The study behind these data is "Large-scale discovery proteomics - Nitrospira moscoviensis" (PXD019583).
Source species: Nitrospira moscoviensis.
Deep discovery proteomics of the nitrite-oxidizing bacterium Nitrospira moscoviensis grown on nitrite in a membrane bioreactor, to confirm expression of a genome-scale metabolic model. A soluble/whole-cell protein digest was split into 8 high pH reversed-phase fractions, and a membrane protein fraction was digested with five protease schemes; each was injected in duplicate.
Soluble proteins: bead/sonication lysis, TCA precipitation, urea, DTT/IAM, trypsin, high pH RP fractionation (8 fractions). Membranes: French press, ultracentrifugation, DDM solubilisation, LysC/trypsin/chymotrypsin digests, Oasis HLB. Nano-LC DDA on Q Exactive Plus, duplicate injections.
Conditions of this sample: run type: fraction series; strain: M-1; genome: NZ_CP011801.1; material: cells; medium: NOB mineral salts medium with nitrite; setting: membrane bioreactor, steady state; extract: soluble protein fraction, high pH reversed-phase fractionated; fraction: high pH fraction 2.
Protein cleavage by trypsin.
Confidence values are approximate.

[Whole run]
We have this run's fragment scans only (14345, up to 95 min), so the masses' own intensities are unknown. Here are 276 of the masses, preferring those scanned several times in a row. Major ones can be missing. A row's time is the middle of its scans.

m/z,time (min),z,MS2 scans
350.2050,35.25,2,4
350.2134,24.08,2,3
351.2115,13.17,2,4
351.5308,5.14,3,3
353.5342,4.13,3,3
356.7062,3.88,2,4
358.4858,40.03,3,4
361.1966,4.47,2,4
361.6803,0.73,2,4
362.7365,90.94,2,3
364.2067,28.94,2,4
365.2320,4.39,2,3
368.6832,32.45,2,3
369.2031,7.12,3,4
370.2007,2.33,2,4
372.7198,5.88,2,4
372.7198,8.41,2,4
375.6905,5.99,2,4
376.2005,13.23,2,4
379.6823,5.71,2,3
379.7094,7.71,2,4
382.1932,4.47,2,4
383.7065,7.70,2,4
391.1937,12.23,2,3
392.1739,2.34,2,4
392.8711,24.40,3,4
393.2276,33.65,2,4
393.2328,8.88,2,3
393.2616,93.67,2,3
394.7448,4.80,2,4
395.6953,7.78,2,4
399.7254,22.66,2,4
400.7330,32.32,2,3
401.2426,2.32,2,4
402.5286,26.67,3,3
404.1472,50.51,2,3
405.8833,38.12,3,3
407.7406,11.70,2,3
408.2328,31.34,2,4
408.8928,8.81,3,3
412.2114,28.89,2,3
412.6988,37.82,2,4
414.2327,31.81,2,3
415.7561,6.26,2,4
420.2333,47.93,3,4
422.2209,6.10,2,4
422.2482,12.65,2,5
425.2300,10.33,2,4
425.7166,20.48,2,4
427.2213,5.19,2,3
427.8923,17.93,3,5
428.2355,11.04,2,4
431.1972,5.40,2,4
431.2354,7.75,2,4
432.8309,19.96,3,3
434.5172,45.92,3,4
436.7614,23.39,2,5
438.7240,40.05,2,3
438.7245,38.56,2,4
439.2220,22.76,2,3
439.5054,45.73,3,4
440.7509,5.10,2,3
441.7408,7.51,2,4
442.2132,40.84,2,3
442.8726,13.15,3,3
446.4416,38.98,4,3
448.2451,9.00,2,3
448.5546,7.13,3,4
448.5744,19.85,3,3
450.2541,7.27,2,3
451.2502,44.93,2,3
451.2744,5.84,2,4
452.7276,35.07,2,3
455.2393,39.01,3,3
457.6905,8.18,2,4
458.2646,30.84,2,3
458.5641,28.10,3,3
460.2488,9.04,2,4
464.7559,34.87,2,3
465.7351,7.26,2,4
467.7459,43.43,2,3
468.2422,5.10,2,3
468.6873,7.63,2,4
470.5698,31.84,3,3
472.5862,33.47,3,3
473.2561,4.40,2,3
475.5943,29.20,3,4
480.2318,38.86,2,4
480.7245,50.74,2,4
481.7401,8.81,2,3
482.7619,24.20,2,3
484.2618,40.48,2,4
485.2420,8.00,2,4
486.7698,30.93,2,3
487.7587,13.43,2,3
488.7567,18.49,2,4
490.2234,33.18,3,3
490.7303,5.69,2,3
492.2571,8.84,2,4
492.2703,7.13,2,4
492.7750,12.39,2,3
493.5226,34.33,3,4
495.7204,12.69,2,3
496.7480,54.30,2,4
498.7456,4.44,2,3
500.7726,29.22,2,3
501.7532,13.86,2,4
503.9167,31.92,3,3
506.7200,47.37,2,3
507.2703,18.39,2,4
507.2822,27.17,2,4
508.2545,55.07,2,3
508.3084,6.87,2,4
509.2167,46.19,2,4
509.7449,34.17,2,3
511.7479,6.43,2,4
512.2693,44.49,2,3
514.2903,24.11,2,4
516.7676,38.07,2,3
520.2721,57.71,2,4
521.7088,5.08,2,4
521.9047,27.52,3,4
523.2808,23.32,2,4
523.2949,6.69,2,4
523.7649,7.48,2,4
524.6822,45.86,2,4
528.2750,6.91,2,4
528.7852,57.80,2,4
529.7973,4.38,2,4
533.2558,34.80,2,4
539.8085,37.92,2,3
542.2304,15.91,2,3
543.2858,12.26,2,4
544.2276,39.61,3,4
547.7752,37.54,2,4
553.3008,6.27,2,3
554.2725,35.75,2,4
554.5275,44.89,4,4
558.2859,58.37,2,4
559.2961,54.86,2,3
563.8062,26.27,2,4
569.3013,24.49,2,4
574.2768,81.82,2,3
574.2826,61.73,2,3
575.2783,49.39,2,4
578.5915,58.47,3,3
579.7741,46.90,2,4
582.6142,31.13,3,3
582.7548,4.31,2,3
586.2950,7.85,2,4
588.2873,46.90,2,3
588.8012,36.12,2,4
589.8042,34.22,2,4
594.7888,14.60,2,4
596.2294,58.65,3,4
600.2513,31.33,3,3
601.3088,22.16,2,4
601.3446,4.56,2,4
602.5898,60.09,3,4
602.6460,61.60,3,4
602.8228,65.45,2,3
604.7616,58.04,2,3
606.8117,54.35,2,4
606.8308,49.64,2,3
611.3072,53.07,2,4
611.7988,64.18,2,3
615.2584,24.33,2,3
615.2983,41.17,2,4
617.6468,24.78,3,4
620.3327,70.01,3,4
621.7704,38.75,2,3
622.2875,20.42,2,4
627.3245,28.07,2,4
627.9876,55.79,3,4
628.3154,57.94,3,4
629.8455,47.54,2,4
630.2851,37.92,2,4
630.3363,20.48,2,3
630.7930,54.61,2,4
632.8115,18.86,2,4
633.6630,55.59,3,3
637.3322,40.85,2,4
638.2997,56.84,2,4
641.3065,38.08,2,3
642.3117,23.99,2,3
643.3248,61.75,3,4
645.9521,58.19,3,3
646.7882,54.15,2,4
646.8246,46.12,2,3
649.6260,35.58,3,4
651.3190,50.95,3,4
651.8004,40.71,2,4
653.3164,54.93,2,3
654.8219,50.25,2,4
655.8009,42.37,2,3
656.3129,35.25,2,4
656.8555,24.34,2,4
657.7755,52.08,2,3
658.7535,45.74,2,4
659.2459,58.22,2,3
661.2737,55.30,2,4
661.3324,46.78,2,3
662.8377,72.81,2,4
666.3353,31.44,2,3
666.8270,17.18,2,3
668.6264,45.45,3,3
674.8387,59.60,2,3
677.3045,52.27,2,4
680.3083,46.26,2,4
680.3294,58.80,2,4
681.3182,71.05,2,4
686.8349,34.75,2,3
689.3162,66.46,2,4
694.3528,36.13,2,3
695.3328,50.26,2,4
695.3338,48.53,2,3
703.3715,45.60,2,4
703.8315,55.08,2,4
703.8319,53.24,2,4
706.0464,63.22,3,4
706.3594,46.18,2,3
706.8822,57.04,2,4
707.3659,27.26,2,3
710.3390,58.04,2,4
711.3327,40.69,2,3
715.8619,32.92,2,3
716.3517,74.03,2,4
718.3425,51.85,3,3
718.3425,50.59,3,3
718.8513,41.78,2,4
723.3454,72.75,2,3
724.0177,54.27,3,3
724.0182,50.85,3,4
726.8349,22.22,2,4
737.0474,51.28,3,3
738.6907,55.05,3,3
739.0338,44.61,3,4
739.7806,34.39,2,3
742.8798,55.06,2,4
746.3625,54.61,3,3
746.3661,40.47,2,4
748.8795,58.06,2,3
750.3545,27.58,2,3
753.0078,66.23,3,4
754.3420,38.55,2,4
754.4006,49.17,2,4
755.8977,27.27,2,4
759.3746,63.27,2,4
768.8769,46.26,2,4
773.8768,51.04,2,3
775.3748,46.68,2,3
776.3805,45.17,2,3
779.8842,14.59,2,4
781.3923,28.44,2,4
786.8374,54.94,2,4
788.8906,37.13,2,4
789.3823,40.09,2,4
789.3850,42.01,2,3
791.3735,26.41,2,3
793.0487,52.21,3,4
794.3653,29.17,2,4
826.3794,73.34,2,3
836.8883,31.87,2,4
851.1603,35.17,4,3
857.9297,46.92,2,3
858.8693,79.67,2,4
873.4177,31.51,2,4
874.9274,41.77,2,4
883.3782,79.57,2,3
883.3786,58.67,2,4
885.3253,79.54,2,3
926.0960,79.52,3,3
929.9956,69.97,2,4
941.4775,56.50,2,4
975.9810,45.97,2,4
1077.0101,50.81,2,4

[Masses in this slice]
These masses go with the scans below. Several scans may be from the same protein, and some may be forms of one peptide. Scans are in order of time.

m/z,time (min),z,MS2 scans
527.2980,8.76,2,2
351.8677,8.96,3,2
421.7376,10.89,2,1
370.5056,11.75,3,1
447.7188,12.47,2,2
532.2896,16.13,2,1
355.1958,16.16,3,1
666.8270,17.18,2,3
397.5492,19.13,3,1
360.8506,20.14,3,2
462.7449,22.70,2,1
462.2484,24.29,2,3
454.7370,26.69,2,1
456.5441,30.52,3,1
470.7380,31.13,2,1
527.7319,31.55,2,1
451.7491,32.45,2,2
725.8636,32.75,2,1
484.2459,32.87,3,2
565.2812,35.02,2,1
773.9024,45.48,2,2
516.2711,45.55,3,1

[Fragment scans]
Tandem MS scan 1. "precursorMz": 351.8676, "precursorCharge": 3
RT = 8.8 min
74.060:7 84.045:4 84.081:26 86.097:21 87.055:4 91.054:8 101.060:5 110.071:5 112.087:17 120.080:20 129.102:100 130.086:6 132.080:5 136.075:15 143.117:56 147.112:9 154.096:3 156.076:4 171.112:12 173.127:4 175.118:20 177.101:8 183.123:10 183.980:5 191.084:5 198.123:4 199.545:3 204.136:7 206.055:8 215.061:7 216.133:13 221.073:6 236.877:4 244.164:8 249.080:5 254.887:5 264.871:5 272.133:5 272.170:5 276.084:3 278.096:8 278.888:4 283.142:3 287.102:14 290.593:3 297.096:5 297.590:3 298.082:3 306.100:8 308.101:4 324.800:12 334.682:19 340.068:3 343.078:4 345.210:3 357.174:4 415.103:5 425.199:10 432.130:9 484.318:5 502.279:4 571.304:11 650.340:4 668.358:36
Plausible peptides:
- AVSKPPETPK, 0.99
Source protein: DNA polymerase III subunit gamma/tau (dnaX, A0A0K2G706)
Fragment annotation:
m/z 74.060: y1++
m/z 84.045: immonium E-H2O
m/z 84.081: immonium K-NH3
m/z 129.102: y1-H2O
m/z 130.086: y1-NH3
m/z 143.117: a2
m/z 147.112: y1
m/z 171.112: b2
m/z 244.164: y2
m/z 334.682: y6++
m/z 345.210: y3
m/z 425.199: int PPET
m/z 571.304: y5
m/z 650.340: y6-H2O
m/z 668.358: y6

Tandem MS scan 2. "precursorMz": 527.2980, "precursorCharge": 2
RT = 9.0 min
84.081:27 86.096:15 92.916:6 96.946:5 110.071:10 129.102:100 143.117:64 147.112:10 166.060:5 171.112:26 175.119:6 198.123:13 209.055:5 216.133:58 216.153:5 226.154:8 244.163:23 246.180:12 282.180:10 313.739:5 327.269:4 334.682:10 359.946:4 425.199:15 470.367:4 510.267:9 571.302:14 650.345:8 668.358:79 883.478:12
Same neutral mass as scan 1, in a different charge state and at about the same time. Recurring here: that scan's b2, y1, y2, y5, y6 and y6++.
Plausible peptides:
- AVSKPPETPK, 0.99
Source protein: DNA polymerase III subunit gamma/tau (dnaX, A0A0K2G706)
Fragment annotation:
m/z 84.081: immonium K-NH3
m/z 129.102: y1-H2O
m/z 143.117: a2
m/z 147.112: y1
m/z 171.112: b2
m/z 198.123: int SK-H2O
m/z 216.133: int SK
m/z 226.154: y2-H2O
m/z 244.163: y2
m/z 334.682: y6++
m/z 425.199: int PPET
m/z 571.302: y5
m/z 650.345: y6-H2O
m/z 668.358: y6
m/z 883.478: y8

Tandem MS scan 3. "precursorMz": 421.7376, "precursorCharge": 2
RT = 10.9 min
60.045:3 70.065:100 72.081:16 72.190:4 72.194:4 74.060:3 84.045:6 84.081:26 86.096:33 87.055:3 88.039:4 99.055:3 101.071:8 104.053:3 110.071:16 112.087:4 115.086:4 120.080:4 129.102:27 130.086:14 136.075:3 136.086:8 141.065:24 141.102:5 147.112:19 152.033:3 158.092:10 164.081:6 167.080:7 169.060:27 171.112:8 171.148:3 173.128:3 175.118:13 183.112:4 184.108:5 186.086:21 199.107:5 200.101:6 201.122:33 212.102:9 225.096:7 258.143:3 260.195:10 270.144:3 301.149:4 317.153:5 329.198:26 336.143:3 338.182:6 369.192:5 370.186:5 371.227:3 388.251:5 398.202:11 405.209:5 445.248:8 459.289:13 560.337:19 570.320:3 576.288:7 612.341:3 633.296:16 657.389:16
Plausible peptides:
- ANPTAQLK, 0.99
Source protein: Peptidoglycan-associated protein (pal, A0A0K2GHI3)
Fragment annotation:
m/z 70.065: immonium P
m/z 74.060: immonium T
m/z 84.045: immonium Q-NH3
m/z 84.081: immonium K-NH3
m/z 86.096: immonium L/I
m/z 87.055: immonium N
m/z 101.071: immonium Q
m/z 129.102: y1-H2O
m/z 130.086: y1-NH3
m/z 147.112: y1
m/z 158.092: a2
m/z 169.060: b2-NH3
m/z 171.112: int PT-CO
m/z 184.108: int NP-CO
m/z 186.086: b2
m/z 199.107: int PT
m/z 200.101: int AQ
m/z 212.102: int NP
m/z 260.195: y2
m/z 270.144: int PTA
m/z 301.149: int TAQ
m/z 329.198: y6++
m/z 371.227: y3-NH3
m/z 388.251: y3
m/z 398.202: int PTAQ
m/z 459.289: y4
m/z 560.337: y5
m/z 657.389: y6

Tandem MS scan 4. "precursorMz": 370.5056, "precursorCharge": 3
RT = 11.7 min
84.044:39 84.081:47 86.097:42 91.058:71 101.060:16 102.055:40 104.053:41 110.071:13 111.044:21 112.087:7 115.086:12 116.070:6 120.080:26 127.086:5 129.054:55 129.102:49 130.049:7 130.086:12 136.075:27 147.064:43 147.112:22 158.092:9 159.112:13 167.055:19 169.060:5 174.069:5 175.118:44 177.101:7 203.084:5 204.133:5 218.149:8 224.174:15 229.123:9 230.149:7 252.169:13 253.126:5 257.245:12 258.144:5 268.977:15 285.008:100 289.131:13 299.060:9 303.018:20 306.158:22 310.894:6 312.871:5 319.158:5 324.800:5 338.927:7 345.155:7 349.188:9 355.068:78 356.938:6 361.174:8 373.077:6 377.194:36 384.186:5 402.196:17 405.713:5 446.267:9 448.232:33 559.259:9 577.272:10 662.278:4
Plausible peptides:
- TKGDMEAAMR, 0.99
Source protein: Na+-translocating membrane potential-generating system MpsC domain-containing protein (NITMOv2_4852, A0A0K2GJU0)
Fragment annotation:
m/z 84.044: immonium E-H2O
m/z 84.081: immonium K-NH3
m/z 102.055: immonium E
m/z 104.053: immonium M
m/z 112.087: immonium R-NH3
m/z 158.092: y1-NH3
m/z 175.118: y1
m/z 230.149: b2
m/z 289.131: y2-NH3
m/z 306.158: y2
m/z 377.194: y3
m/z 384.186: b4-H2O
m/z 402.196: b4
m/z 448.232: y4
m/z 559.259: y5-H2O
m/z 577.272: y5
m/z 662.278: b6

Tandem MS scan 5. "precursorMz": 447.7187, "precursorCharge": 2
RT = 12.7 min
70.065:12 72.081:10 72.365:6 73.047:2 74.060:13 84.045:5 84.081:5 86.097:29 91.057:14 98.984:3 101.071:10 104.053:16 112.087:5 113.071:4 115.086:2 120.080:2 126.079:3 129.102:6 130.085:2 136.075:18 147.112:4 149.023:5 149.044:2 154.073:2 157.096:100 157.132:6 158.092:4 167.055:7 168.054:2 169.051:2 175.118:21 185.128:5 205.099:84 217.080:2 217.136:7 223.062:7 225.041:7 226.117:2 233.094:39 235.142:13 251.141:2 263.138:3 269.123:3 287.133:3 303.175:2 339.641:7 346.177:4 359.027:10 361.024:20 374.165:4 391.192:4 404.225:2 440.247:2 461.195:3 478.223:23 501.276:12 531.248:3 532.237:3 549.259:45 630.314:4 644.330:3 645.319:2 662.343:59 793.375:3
Plausible peptides:
- TMLASSER, 0.99
Source protein: Valine--tRNA ligase (valS, A0A0K2GDE5)
Fragment annotation:
m/z 74.060: a1
m/z 84.045: immonium E-H2O
m/z 86.097: immonium L/I
m/z 104.053: immonium M
m/z 112.087: immonium R-NH3
m/z 157.132: int LA-CO
m/z 158.092: y1-NH3
m/z 175.118: y1
m/z 185.128: int LA
m/z 205.099: a2
m/z 217.080: int SE
m/z 233.094: b2
m/z 287.133: y2-NH3
m/z 346.177: b3
m/z 374.165: y3-NH3
m/z 391.192: y3
m/z 461.195: y4-NH3
m/z 478.223: y4
m/z 531.248: y5-H2O
m/z 532.237: y5-NH3
m/z 549.259: y5
m/z 644.330: y6-H2O
m/z 645.319: y6-NH3
m/z 662.343: y6
m/z 793.375: y7

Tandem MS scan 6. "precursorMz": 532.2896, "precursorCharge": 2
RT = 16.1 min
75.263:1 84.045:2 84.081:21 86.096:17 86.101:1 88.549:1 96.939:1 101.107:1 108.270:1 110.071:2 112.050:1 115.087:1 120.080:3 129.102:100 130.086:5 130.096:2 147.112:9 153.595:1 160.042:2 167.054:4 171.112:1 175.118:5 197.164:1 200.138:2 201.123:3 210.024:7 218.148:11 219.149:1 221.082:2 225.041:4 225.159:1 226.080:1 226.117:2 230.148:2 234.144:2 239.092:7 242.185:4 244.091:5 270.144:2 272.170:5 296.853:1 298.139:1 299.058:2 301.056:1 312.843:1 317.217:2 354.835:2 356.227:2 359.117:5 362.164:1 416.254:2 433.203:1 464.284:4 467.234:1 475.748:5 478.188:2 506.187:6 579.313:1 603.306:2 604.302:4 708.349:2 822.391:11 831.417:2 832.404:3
Plausible peptides:
- LKNEDFVAK, 0.99
Source protein: Valine--tRNA ligase (valS, A0A0K2GDE5)
Fragment annotation:
m/z 84.045: immonium E-H2O
m/z 84.081: immonium K-NH3
m/z 86.096: immonium L/I
m/z 101.107: immonium K
m/z 120.080: immonium F
m/z 129.102: y1-H2O
m/z 130.086: y1-NH3
m/z 147.112: y1
m/z 200.138: y2-H2O
m/z 201.123: y2-NH3
m/z 218.148: y2
m/z 225.159: b2-NH3
m/z 242.185: b2
m/z 317.217: y3
m/z 356.227: b3
m/z 359.117: int NED
m/z 433.203: int DFVA
m/z 464.284: y4
m/z 467.234: y8-NH3++
m/z 475.748: y8++
m/z 506.187: int NEDF
m/z 579.313: y5
m/z 708.349: y6
m/z 822.391: y7

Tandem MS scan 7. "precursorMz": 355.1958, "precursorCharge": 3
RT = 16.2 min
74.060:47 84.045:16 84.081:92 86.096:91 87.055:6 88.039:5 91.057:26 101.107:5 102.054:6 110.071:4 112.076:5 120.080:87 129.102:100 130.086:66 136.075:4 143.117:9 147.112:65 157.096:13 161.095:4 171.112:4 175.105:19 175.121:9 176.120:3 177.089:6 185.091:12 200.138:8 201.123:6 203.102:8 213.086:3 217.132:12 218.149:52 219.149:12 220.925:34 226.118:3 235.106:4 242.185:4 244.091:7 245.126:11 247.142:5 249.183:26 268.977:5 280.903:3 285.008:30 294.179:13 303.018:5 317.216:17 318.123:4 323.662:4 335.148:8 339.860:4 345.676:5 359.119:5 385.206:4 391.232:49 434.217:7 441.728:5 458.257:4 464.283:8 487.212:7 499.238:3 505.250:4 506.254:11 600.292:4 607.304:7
Same neutral mass as scan 6, in a different charge state and at about the same time. The peaks in common include scan 6's b2, y1, y2, y3 and y4.
Plausible peptides:
- LKNEDFVAK, 0.99
Source protein: Valine--tRNA ligase (valS, A0A0K2GDE5)
Fragment annotation:
m/z 74.060: y1++
m/z 84.045: immonium E-H2O
m/z 84.081: immonium K-NH3
m/z 86.096: immonium L/I
m/z 87.055: immonium N
m/z 88.039: immonium D
m/z 101.107: immonium K
m/z 102.054: immonium E
m/z 120.080: immonium F
m/z 129.102: y1-H2O
m/z 130.086: y1-NH3
m/z 143.117: int VA-CO
m/z 147.112: y1
m/z 171.112: int VA
m/z 200.138: y2-H2O
m/z 201.123: y2-NH3
m/z 218.149: y2
m/z 219.149: int FV-CO
m/z 242.185: b2
m/z 244.091: int NE
m/z 247.142: int FV
m/z 317.216: y3
m/z 345.676: y6-H2O++
m/z 359.119: int NED
m/z 464.283: y4
m/z 487.212: int KNED
m/z 600.292: b5

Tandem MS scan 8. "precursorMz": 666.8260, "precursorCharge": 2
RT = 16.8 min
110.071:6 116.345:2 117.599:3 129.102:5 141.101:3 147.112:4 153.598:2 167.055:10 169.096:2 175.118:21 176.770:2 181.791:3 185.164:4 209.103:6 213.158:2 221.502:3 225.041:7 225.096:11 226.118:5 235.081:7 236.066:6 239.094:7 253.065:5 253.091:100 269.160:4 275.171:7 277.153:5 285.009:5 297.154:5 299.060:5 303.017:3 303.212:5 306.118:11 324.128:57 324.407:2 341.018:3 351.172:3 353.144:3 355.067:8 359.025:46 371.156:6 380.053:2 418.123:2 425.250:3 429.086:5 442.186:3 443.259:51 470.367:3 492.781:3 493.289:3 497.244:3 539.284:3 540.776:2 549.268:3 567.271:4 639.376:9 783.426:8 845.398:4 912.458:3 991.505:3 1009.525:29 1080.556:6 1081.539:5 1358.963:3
Plausible peptides:
- DHAPEGSPVPAGAK, 0.99
Source protein: Uncharacterized protein (NITMOv2_0732, A0A0K2G884)
Fragment annotation:
m/z 110.071: immonium H
m/z 129.102: y1-H2O
m/z 141.101: int AP-CO
m/z 147.112: y1
m/z 169.096: int AP
m/z 209.103: int HA
m/z 225.096: a2
m/z 226.118: int PAG
m/z 235.081: b2-H2O
m/z 253.091: b2
m/z 275.171: y3
m/z 297.154: int PAGA
m/z 306.118: b3-H2O
m/z 324.128: b3
m/z 371.156: int PEGS
m/z 443.259: y5
m/z 567.271: int PEGSPV
m/z 639.376: y7
m/z 783.426: y9
m/z 991.505: y11-H2O
m/z 1009.525: y11
m/z 1080.556: y12

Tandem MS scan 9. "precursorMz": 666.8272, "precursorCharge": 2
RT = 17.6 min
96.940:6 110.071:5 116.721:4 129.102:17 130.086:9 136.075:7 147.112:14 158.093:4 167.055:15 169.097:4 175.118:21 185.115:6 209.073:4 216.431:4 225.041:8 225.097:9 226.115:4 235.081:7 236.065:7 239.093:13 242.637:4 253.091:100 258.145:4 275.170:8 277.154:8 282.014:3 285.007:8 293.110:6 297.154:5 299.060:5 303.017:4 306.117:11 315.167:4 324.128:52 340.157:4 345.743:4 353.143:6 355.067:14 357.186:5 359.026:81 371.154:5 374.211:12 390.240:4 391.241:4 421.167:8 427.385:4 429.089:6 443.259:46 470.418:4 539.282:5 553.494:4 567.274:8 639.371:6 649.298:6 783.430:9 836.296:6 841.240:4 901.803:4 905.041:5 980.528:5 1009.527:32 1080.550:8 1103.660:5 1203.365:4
Same precursor as scan 8. Recurring here: scan 8's b2, b3, y1, y3, y5, y9 and y11.
Plausible peptides:
- DHAPEGSPVPAGAK, 0.99
Source protein: Uncharacterized protein (NITMOv2_0732, A0A0K2G884)
Fragment annotation:
m/z 110.071: immonium H
m/z 129.102: y1-H2O
m/z 130.086: y1-NH3
m/z 147.112: y1
m/z 169.097: int AP
m/z 225.097: a2
m/z 226.115: int PAG
m/z 235.081: b2-H2O
m/z 253.091: b2
m/z 258.145: y3-NH3
m/z 275.170: y3
m/z 297.154: int PAGA
m/z 306.117: b3-H2O
m/z 324.128: b3
m/z 371.154: int PEGS
m/z 443.259: y5
m/z 567.274: int PEGSPV
m/z 783.430: y9
m/z 1009.527: y11

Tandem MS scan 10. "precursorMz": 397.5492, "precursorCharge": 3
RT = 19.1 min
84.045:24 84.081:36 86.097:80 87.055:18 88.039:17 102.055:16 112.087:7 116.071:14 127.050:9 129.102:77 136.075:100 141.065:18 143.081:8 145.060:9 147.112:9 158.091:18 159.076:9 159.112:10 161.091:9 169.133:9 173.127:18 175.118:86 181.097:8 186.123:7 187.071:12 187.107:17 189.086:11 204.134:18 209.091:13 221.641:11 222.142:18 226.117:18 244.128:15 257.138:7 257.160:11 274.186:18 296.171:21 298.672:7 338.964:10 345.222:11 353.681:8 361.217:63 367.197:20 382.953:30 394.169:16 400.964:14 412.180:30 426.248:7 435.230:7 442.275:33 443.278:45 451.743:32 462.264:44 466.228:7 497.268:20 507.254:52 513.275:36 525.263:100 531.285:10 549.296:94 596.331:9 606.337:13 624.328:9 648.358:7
Plausible peptides:
- EGDKLVSTSVR, 0.99
Source protein: Membrane protein insertase YidC (oxaA, A0A0K2G780)
Fragment annotation:
m/z 84.045: immonium E-H2O
m/z 84.081: immonium K-NH3
m/z 86.097: immonium L/I
m/z 88.039: immonium D
m/z 102.055: a1
m/z 112.087: immonium R-NH3
m/z 158.091: y1-NH3
m/z 159.076: a2
m/z 175.118: y1
m/z 187.071: b2
m/z 257.160: y2-NH3
m/z 274.186: y2
m/z 361.217: y3
m/z 412.180: b4-H2O
m/z 462.264: y4
m/z 525.263: b5-H2O
m/z 531.285: y5-H2O
m/z 549.296: y5
m/z 624.328: b6-H2O
m/z 648.358: y6

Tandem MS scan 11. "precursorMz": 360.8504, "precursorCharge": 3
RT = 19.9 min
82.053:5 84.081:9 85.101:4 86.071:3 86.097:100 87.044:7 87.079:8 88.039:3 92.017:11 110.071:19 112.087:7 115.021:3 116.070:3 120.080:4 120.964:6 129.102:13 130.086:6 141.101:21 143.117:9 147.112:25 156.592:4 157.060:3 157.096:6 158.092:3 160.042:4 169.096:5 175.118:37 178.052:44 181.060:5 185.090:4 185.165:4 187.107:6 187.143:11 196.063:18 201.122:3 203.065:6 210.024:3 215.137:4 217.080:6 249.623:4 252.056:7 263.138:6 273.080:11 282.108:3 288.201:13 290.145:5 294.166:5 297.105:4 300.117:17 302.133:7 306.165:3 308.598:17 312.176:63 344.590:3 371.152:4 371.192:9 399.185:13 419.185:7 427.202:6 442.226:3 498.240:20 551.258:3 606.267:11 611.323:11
Plausible peptides:
- APSDVIADHR, 0.99
Source protein: Valine--tRNA ligase (valS, A0A0K2GDE5)
Fragment annotation:
m/z 86.097: immonium L/I
m/z 88.039: immonium D
m/z 110.071: immonium H
m/z 112.087: immonium R-NH3
m/z 141.101: a2
m/z 156.592: y2++
m/z 157.096: int PS-CO
m/z 158.092: y1-NH3
m/z 169.096: b2
m/z 175.118: y1
m/z 185.090: int PS
m/z 203.065: int SD
m/z 249.623: y4++
m/z 282.108: int PSD-H2O
m/z 294.166: y2-H2O
m/z 300.117: int PSD
m/z 302.133: int SDV
m/z 306.165: y5++
m/z 312.176: y2
m/z 371.152: b4
m/z 399.185: int PSDV
m/z 427.202: y3
m/z 498.240: y4
m/z 611.323: y5

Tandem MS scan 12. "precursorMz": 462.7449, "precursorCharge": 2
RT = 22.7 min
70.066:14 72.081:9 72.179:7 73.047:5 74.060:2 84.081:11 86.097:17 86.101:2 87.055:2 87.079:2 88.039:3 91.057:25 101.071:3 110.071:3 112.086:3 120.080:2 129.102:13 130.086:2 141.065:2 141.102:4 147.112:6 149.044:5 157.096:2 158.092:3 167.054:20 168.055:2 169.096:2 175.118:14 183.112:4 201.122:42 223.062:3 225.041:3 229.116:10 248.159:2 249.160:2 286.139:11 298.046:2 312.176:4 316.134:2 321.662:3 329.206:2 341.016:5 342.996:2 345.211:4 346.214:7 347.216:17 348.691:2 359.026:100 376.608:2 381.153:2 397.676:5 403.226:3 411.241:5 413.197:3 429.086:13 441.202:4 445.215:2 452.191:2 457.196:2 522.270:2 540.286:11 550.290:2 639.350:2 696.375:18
Plausible peptides:
- DLGVEVHR, 0.99
Source protein: Signal recognition particle protein (ffh, A0A0K2GG99)
Fragment annotation:
m/z 72.081: immonium V
m/z 86.097: immonium L/I
m/z 88.039: a1
m/z 110.071: immonium H
m/z 112.086: immonium R-NH3
m/z 158.092: y1-NH3
m/z 175.118: y1
m/z 201.122: a2
m/z 229.116: b2
m/z 286.139: b3
m/z 312.176: y2
m/z 348.691: y6++
m/z 411.241: y3
m/z 522.270: y4-H2O
m/z 540.286: y4
m/z 639.350: y5
m/z 696.375: y6

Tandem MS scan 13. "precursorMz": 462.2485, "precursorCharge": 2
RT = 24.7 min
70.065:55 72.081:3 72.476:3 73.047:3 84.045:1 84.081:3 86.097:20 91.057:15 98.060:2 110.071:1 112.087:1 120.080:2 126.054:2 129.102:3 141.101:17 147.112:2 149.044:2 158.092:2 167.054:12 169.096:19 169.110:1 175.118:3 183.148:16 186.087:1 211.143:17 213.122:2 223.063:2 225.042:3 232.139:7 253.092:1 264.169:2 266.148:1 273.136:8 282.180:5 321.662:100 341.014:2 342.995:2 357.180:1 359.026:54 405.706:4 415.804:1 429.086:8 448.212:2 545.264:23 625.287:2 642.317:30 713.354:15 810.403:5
Plausible peptides:
- LPAPPSEGR, 0.99
Source protein: Membrane protein insertase YidC (oxaA, A0A0K2G780)
Fragment annotation:
m/z 70.065: immonium P
m/z 84.045: immonium E-H2O
m/z 86.097: immonium L/I
m/z 112.087: immonium R-NH3
m/z 141.101: int PA-CO
m/z 158.092: y1-NH3
m/z 169.096: int PA
m/z 175.118: y1
m/z 183.148: a2
m/z 211.143: b2
m/z 232.139: y2
m/z 264.169: b3-H2O
m/z 266.148: int PAP
m/z 273.136: y5++
m/z 282.180: b3
m/z 321.662: y6++
m/z 357.180: y7++
m/z 405.706: y8++
m/z 448.212: y4
m/z 545.264: y5
m/z 625.287: y6-NH3
m/z 642.317: y6
m/z 713.354: y7
m/z 810.403: y8

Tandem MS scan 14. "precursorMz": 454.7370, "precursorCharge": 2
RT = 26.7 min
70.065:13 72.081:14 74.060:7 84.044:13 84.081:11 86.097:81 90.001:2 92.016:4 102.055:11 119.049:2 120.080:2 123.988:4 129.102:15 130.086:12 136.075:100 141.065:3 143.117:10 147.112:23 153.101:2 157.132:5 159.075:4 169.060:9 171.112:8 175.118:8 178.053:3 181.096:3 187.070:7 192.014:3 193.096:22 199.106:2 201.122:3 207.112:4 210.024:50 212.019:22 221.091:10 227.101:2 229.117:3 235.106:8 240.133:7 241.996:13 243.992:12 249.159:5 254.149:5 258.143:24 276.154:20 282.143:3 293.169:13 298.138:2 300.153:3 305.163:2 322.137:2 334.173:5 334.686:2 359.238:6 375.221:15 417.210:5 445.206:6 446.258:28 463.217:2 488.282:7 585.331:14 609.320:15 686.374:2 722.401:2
Plausible peptides:
- EGLYAVEK, 0.99
Source protein: Membrane protein insertase YidC (oxaA, A0A0K2G780)
Fragment annotation:
m/z 72.081: immonium V
m/z 84.044: immonium E-H2O
m/z 84.081: immonium K-NH3
m/z 86.097: immonium L/I
m/z 102.055: a1
m/z 129.102: y1-H2O
m/z 130.086: y1-NH3
m/z 136.075: immonium Y
m/z 143.117: int GL-CO
m/z 147.112: y1
m/z 159.075: a2
m/z 169.060: b2-H2O
m/z 171.112: int GL
m/z 187.070: b2
m/z 201.122: int VE-CO
m/z 207.112: int YA-CO
m/z 229.117: int VE
m/z 235.106: int YA
m/z 258.143: y2-H2O
m/z 276.154: y2
m/z 282.143: b3-H2O
m/z 300.153: b3
m/z 305.163: y5++
m/z 334.173: int GLY
m/z 375.221: y3
m/z 445.206: b4-H2O
m/z 446.258: y4
m/z 463.217: b4
m/z 609.320: y5
m/z 722.401: y6
Likely co-fragmented peptide: GYTPEAIR [z=2] - y1 175.118, b2 221.091, b3 322.137, y3 359.238, y4 488.282, y5 585.331, y6 686.374

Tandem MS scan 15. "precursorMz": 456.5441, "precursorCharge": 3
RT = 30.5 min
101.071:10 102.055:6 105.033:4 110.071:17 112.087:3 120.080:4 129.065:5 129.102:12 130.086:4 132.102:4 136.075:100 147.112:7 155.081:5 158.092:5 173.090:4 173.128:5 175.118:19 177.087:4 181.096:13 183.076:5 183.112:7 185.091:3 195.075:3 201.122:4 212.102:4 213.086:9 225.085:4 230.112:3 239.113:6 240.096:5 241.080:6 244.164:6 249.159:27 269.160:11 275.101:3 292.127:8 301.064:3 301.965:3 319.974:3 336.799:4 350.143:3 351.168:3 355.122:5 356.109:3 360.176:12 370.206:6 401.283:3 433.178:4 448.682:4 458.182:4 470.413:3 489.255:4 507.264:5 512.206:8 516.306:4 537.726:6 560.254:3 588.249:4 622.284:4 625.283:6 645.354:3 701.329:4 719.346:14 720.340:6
Plausible peptides:
- LYQEDPDHTHI, 0.99
Source protein: Probable nicotinate-nucleotide adenylyltransferase (nadD, A0A0K2G904)
Fragment annotation:
m/z 101.071: immonium Q
m/z 102.055: immonium E
m/z 110.071: immonium H
m/z 132.102: y1
m/z 136.075: immonium Y
m/z 185.091: int DP-CO
m/z 213.086: int DP
m/z 239.113: int HT
m/z 249.159: a2
m/z 269.160: y2
m/z 292.127: int YQ
m/z 350.143: int PDH
m/z 351.168: y6-H2O++
m/z 360.176: y6++
m/z 370.206: y3
m/z 489.255: y4-H2O
m/z 507.264: y4
m/z 537.726: y9-NH3++
m/z 588.249: int PDHTH
m/z 622.284: y5
m/z 701.329: y6-H2O
m/z 719.346: y6

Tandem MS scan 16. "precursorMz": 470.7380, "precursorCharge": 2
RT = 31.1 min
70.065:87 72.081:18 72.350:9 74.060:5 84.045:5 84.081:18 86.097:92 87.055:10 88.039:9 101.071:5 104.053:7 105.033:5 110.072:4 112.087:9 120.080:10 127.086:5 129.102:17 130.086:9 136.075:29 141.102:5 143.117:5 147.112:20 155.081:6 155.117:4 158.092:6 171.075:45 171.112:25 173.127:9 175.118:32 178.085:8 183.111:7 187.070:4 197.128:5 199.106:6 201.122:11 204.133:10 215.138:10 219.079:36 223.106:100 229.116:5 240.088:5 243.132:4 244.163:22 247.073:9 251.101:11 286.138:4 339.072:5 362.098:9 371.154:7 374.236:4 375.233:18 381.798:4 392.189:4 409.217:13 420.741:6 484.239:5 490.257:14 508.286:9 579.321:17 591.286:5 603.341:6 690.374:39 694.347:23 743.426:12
Plausible peptides:
- SYSIDTVR, 0.99
Source protein: Probable nicotinate-nucleotide adenylyltransferase (nadD, A0A0K2G904)
Fragment annotation:
m/z 72.081: immonium V
m/z 74.060: immonium T
m/z 86.097: immonium L/I
m/z 88.039: immonium D
m/z 112.087: immonium R-NH3
m/z 136.075: immonium Y
m/z 158.092: y1-NH3
m/z 175.118: y1
m/z 223.106: a2
m/z 251.101: b2
m/z 375.233: y3
m/z 490.257: y4
m/z 603.341: y5
m/z 690.374: y6

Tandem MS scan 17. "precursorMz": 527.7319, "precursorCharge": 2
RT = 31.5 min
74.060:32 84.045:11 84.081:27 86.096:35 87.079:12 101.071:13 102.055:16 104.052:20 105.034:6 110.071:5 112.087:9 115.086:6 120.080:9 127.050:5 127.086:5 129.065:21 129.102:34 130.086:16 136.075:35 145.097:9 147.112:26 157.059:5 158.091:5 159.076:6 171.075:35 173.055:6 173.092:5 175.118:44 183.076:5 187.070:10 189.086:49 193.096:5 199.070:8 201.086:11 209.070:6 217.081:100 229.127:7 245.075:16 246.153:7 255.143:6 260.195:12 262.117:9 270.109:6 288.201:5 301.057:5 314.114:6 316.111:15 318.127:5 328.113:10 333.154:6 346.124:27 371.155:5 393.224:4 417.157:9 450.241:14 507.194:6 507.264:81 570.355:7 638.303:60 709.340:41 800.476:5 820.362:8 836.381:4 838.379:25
Plausible peptides:
- TDEAMGGFAR, 0.99
Source protein: Putative General secretion pathway protein D (NITMOv2_3369, A0A0K2GFN2)
Fragment annotation:
m/z 74.060: a1
m/z 84.045: immonium E-H2O
m/z 102.055: immonium E
m/z 104.052: immonium M
m/z 112.087: immonium R-NH3
m/z 120.080: immonium F
m/z 158.091: y1-NH3
m/z 173.092: int EA-CO
m/z 175.118: y1
m/z 183.076: int EA-H2O
m/z 189.086: a2
m/z 199.070: b2-H2O
m/z 201.086: int EA
m/z 217.081: b2
m/z 229.127: y2-NH3
m/z 245.075: int DE
m/z 246.153: y2
m/z 262.117: int GGF
m/z 316.111: int DEA
m/z 318.127: a3
m/z 328.113: b3-H2O
m/z 333.154: int GGFA
m/z 346.124: b3
m/z 393.224: y3
m/z 417.157: b4
m/z 450.241: y4
m/z 507.264: y5
m/z 638.303: y6
m/z 709.340: y7
m/z 820.362: y8-H2O
m/z 838.379: y8

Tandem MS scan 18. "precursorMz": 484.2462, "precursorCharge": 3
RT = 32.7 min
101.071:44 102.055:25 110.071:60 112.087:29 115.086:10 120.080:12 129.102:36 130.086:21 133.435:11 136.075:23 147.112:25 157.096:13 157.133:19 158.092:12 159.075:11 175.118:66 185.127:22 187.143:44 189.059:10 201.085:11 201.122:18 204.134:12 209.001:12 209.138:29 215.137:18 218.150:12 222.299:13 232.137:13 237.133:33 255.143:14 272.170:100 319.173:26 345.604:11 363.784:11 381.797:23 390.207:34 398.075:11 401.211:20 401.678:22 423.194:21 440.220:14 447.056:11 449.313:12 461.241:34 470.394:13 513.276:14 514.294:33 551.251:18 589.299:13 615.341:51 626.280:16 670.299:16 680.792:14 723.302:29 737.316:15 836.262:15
Plausible peptides:
- HVADQDGLTIEPR, 0.99
Source protein: DNA polymerase III subunit gamma/tau (dnaX, A0A0K2G706)
Fragment annotation:
m/z 101.071: immonium Q
m/z 102.055: immonium E
m/z 110.071: immonium H
m/z 112.087: immonium R-NH3
m/z 158.092: y1-NH3
m/z 175.118: y1
m/z 209.138: a2
m/z 237.133: b2
m/z 255.143: y2-NH3
m/z 272.170: y2
m/z 401.211: y3
m/z 423.194: b4
m/z 514.294: y4
m/z 551.251: b5
m/z 615.341: y5
m/z 723.302: b7

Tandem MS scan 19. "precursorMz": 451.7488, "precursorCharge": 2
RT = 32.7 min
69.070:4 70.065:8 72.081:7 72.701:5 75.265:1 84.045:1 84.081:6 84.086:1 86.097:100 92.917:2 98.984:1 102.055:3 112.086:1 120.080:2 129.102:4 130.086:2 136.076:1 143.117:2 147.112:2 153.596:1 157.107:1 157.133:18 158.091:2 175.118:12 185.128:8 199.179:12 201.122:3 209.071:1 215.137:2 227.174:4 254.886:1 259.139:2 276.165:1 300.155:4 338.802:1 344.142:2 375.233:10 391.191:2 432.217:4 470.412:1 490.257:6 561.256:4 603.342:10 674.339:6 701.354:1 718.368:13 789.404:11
Plausible peptides:
- IADLDVTR, 0.99
Source protein: Homoserine dehydrogenase (hom, A0A0K2GJN8)
Fragment annotation:
m/z 72.081: immonium V
m/z 86.097: immonium L/I
m/z 112.086: immonium R-NH3
m/z 157.107: y1-H2O
m/z 157.133: a2
m/z 158.091: y1-NH3
m/z 175.118: y1
m/z 185.128: b2
m/z 201.122: int VT
m/z 259.139: y2-NH3
m/z 276.165: y2
m/z 300.155: b3
m/z 344.142: int DLD
m/z 375.233: y3
m/z 490.257: y4
m/z 603.342: y5
m/z 718.368: y6
m/z 789.404: y7

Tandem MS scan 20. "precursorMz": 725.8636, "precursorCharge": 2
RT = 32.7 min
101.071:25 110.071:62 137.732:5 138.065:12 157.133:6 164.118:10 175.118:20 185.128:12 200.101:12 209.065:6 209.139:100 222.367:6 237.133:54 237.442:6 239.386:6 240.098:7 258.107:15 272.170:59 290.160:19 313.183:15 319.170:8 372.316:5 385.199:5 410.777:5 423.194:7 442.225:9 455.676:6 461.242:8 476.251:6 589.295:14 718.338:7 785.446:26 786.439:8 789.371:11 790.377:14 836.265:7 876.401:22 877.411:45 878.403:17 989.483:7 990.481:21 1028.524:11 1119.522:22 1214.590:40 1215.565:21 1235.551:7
The same neutral mass as scan 18, at another charge and at about the same time. Recurring here: scan 18's b2, b4, y1 and y2.
Plausible peptides:
- HVADQDGLTIEPR, 0.90
Source protein: DNA polymerase III subunit gamma/tau (dnaX, A0A0K2G706)
Fragment annotation:
m/z 101.071: immonium Q
m/z 110.071: immonium H
m/z 175.118: y1
m/z 209.139: a2
m/z 237.133: b2
m/z 272.170: y2
m/z 290.160: b3-H2O
m/z 423.194: b4
m/z 442.225: y8-NH3++
m/z 785.446: y7
m/z 1028.524: y9
m/z 1214.590: y11

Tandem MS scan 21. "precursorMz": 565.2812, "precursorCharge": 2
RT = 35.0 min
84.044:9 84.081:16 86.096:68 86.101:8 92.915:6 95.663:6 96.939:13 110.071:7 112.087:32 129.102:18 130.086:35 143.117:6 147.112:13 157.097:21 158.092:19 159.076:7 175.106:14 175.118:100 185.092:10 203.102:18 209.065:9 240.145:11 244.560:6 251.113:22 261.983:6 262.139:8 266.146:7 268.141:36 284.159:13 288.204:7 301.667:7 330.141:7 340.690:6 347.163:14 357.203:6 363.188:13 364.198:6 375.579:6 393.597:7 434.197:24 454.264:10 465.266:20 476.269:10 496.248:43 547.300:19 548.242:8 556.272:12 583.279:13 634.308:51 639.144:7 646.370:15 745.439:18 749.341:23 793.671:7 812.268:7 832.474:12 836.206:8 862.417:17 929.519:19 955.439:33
Plausible peptides:
- (-17.03)-QRLDSLSGDR, 0.99
Source protein: Valine--tRNA ligase (valS, A0A0K2GDE5)
Fragment annotation:
m/z 84.044: a1
m/z 86.096: immonium L/I
m/z 112.087: immonium R-NH3
m/z 158.092: y1-NH3
m/z 175.118: y1
m/z 240.145: a2
m/z 251.113: b2-NH3
m/z 268.141: b2
m/z 330.141: y3-NH3
m/z 347.163: y3
m/z 364.198: b3-NH3
m/z 434.197: y4
m/z 496.248: b4
m/z 556.272: precursor-H2O++
m/z 583.279: b5
m/z 634.308: y6
m/z 749.341: y7
m/z 862.417: y8
m/z 955.439: b9

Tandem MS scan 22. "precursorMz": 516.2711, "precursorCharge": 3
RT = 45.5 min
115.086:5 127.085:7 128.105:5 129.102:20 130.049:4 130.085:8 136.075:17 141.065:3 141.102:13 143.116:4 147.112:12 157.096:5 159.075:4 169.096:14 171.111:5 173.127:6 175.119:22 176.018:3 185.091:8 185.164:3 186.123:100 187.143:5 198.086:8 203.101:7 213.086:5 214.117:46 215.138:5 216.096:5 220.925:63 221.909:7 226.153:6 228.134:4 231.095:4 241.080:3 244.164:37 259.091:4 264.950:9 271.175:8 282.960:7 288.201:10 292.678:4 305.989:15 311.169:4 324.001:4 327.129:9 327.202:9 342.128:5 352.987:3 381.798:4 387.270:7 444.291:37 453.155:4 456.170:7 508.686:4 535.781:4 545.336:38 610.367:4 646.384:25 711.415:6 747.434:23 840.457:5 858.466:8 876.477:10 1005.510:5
Plausible peptides:
- NVIGGTEETTTGVIR, 0.99
Source protein: Adenosylhomocysteinase (ahcY, A0A0K2G8F8)
Fragment annotation:
m/z 129.102: int GV-CO
m/z 141.065: int GT-H2O
m/z 143.116: int IG-CO
m/z 157.096: int GV
m/z 159.075: int GT
m/z 171.111: int IG
m/z 175.119: y1
m/z 185.091: int TT-H2O
m/z 186.123: a2
m/z 198.086: int GGT-H2O
m/z 203.101: int TT
m/z 213.086: int TE-H2O
m/z 214.117: b2
m/z 216.096: int GGT
m/z 228.134: int IGG
m/z 231.095: int TE
m/z 241.080: int EE-H2O
m/z 259.091: int EE
m/z 271.175: y2-NH3
m/z 288.201: y2
m/z 327.202: b3
m/z 387.270: y3
m/z 444.291: y4
m/z 545.336: y5
m/z 646.384: y6
m/z 747.434: y7
m/z 858.466: y8-H2O
m/z 876.477: y8
m/z 1005.510: y9

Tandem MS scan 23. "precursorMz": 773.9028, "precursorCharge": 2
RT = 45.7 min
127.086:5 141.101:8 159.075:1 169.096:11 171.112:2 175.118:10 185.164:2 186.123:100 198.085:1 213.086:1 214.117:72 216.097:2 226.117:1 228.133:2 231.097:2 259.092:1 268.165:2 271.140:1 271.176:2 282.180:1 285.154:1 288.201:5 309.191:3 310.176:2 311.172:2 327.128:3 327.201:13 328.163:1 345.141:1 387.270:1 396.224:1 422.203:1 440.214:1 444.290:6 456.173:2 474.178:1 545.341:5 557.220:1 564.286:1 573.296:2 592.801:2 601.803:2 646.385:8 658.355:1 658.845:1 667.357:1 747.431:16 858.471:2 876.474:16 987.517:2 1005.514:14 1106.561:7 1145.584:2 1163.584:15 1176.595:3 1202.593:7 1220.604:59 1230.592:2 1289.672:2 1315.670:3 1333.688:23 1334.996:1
Same neutral mass as scan 22, in a different charge state and at about the same time. Recurring here: scan 22's y2, y3, y4, y5, y6, y7, y8 and y9.
Plausible peptides:
- NVIGGTEETTTGVIR, 0.99
Source protein: Adenosylhomocysteinase (ahcY, A0A0K2G8F8)
Fragment annotation:
m/z 159.075: int GT
m/z 171.112: int IG
m/z 175.118: y1
m/z 186.123: a2
m/z 198.085: int GGT-H2O
m/z 213.086: int TE-H2O
m/z 214.117: b2
m/z 216.097: int GGT
m/z 228.133: int IGG
m/z 231.097: int TE
m/z 259.092: int EE
m/z 271.176: y2-NH3
m/z 288.201: y2
m/z 309.191: b3-H2O
m/z 310.176: b3-NH3
m/z 327.201: b3
m/z 345.141: int GGTE
m/z 387.270: y3
m/z 444.290: y4
m/z 545.341: y5
m/z 573.296: y11-H2O++
m/z 601.803: y12-H2O++
m/z 646.385: y6
m/z 747.431: y7
m/z 858.471: y8-H2O
m/z 876.474: y8
m/z 1005.514: y9
m/z 1106.561: y10
m/z 1163.584: y11
m/z 1202.593: y12-H2O
m/z 1220.604: y12
m/z 1315.670: y13-H2O
m/z 1333.688: y13

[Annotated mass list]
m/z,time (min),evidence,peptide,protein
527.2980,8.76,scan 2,AVSKPPETPK,dnaX
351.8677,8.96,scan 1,AVSKPPETPK,dnaX
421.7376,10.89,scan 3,ANPTAQLK,pal
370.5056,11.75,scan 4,TKGDMEAAMR,Na+-translocating membrane potential-generating system MpsC domain-containing protein (A0A0K2GJU0)
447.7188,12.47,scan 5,TMLASSER,valS
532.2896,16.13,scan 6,LKNEDFVAK,valS
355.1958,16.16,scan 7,LKNEDFVAK,valS
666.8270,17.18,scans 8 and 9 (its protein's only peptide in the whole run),DHAPEGSPVPAGAK,Uncharacterized protein (A0A0K2G884) (rests on one peptide)
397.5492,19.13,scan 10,EGDKLVSTSVR,oxaA
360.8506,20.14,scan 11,APSDVIADHR,valS
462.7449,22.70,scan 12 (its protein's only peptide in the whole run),DLGVEVHR,ffh (rests on one peptide)
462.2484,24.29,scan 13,LPAPPSEGR,oxaA
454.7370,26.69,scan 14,EGLYAVEK,oxaA
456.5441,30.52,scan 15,LYQEDPDHTHI,nadD
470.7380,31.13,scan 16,SYSIDTVR,nadD
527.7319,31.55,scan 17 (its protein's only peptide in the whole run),TDEAMGGFAR,Putative General secretion pathway protein D (A0A0K2GFN2) (rests on one peptide)
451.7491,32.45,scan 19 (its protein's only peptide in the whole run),IADLDVTR,hom (rests on one peptide)
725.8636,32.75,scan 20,HVADQDGLTIEPR,dnaX
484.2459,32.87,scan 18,HVADQDGLTIEPR,dnaX
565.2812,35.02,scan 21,(-17.03)-QRLDSLSGDR,valS
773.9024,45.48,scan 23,NVIGGTEETTTGVIR,ahcY
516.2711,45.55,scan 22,NVIGGTEETTTGVIR,ahcY

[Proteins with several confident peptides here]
- Scans 1, 2, 18 and 20: 2 peptides of DNA polymerase III subunit gamma/tau (dnaX, A0A0K2G706). These scans cover residues 189-201 and 425-434 of its 592 residues.
- Scans 5, 6, 7, 11 and 21: 4 peptides of Valine--tRNA ligase (valS, A0A0K2GDE5). These scans cover residues 869-905 of its 913 residues.
- Scans 10, 13 and 14: 3 peptides of Membrane protein insertase YidC (oxaA, A0A0K2G780). These scans cover residues 154-161 and 287-306 of its 563 residues.
- Scans 15 and 16: 2 peptides of Probable nicotinate-nucleotide adenylyltransferase (nadD, A0A0K2G904). These scans cover residues 82-89 and 218-228 of its 228 residues.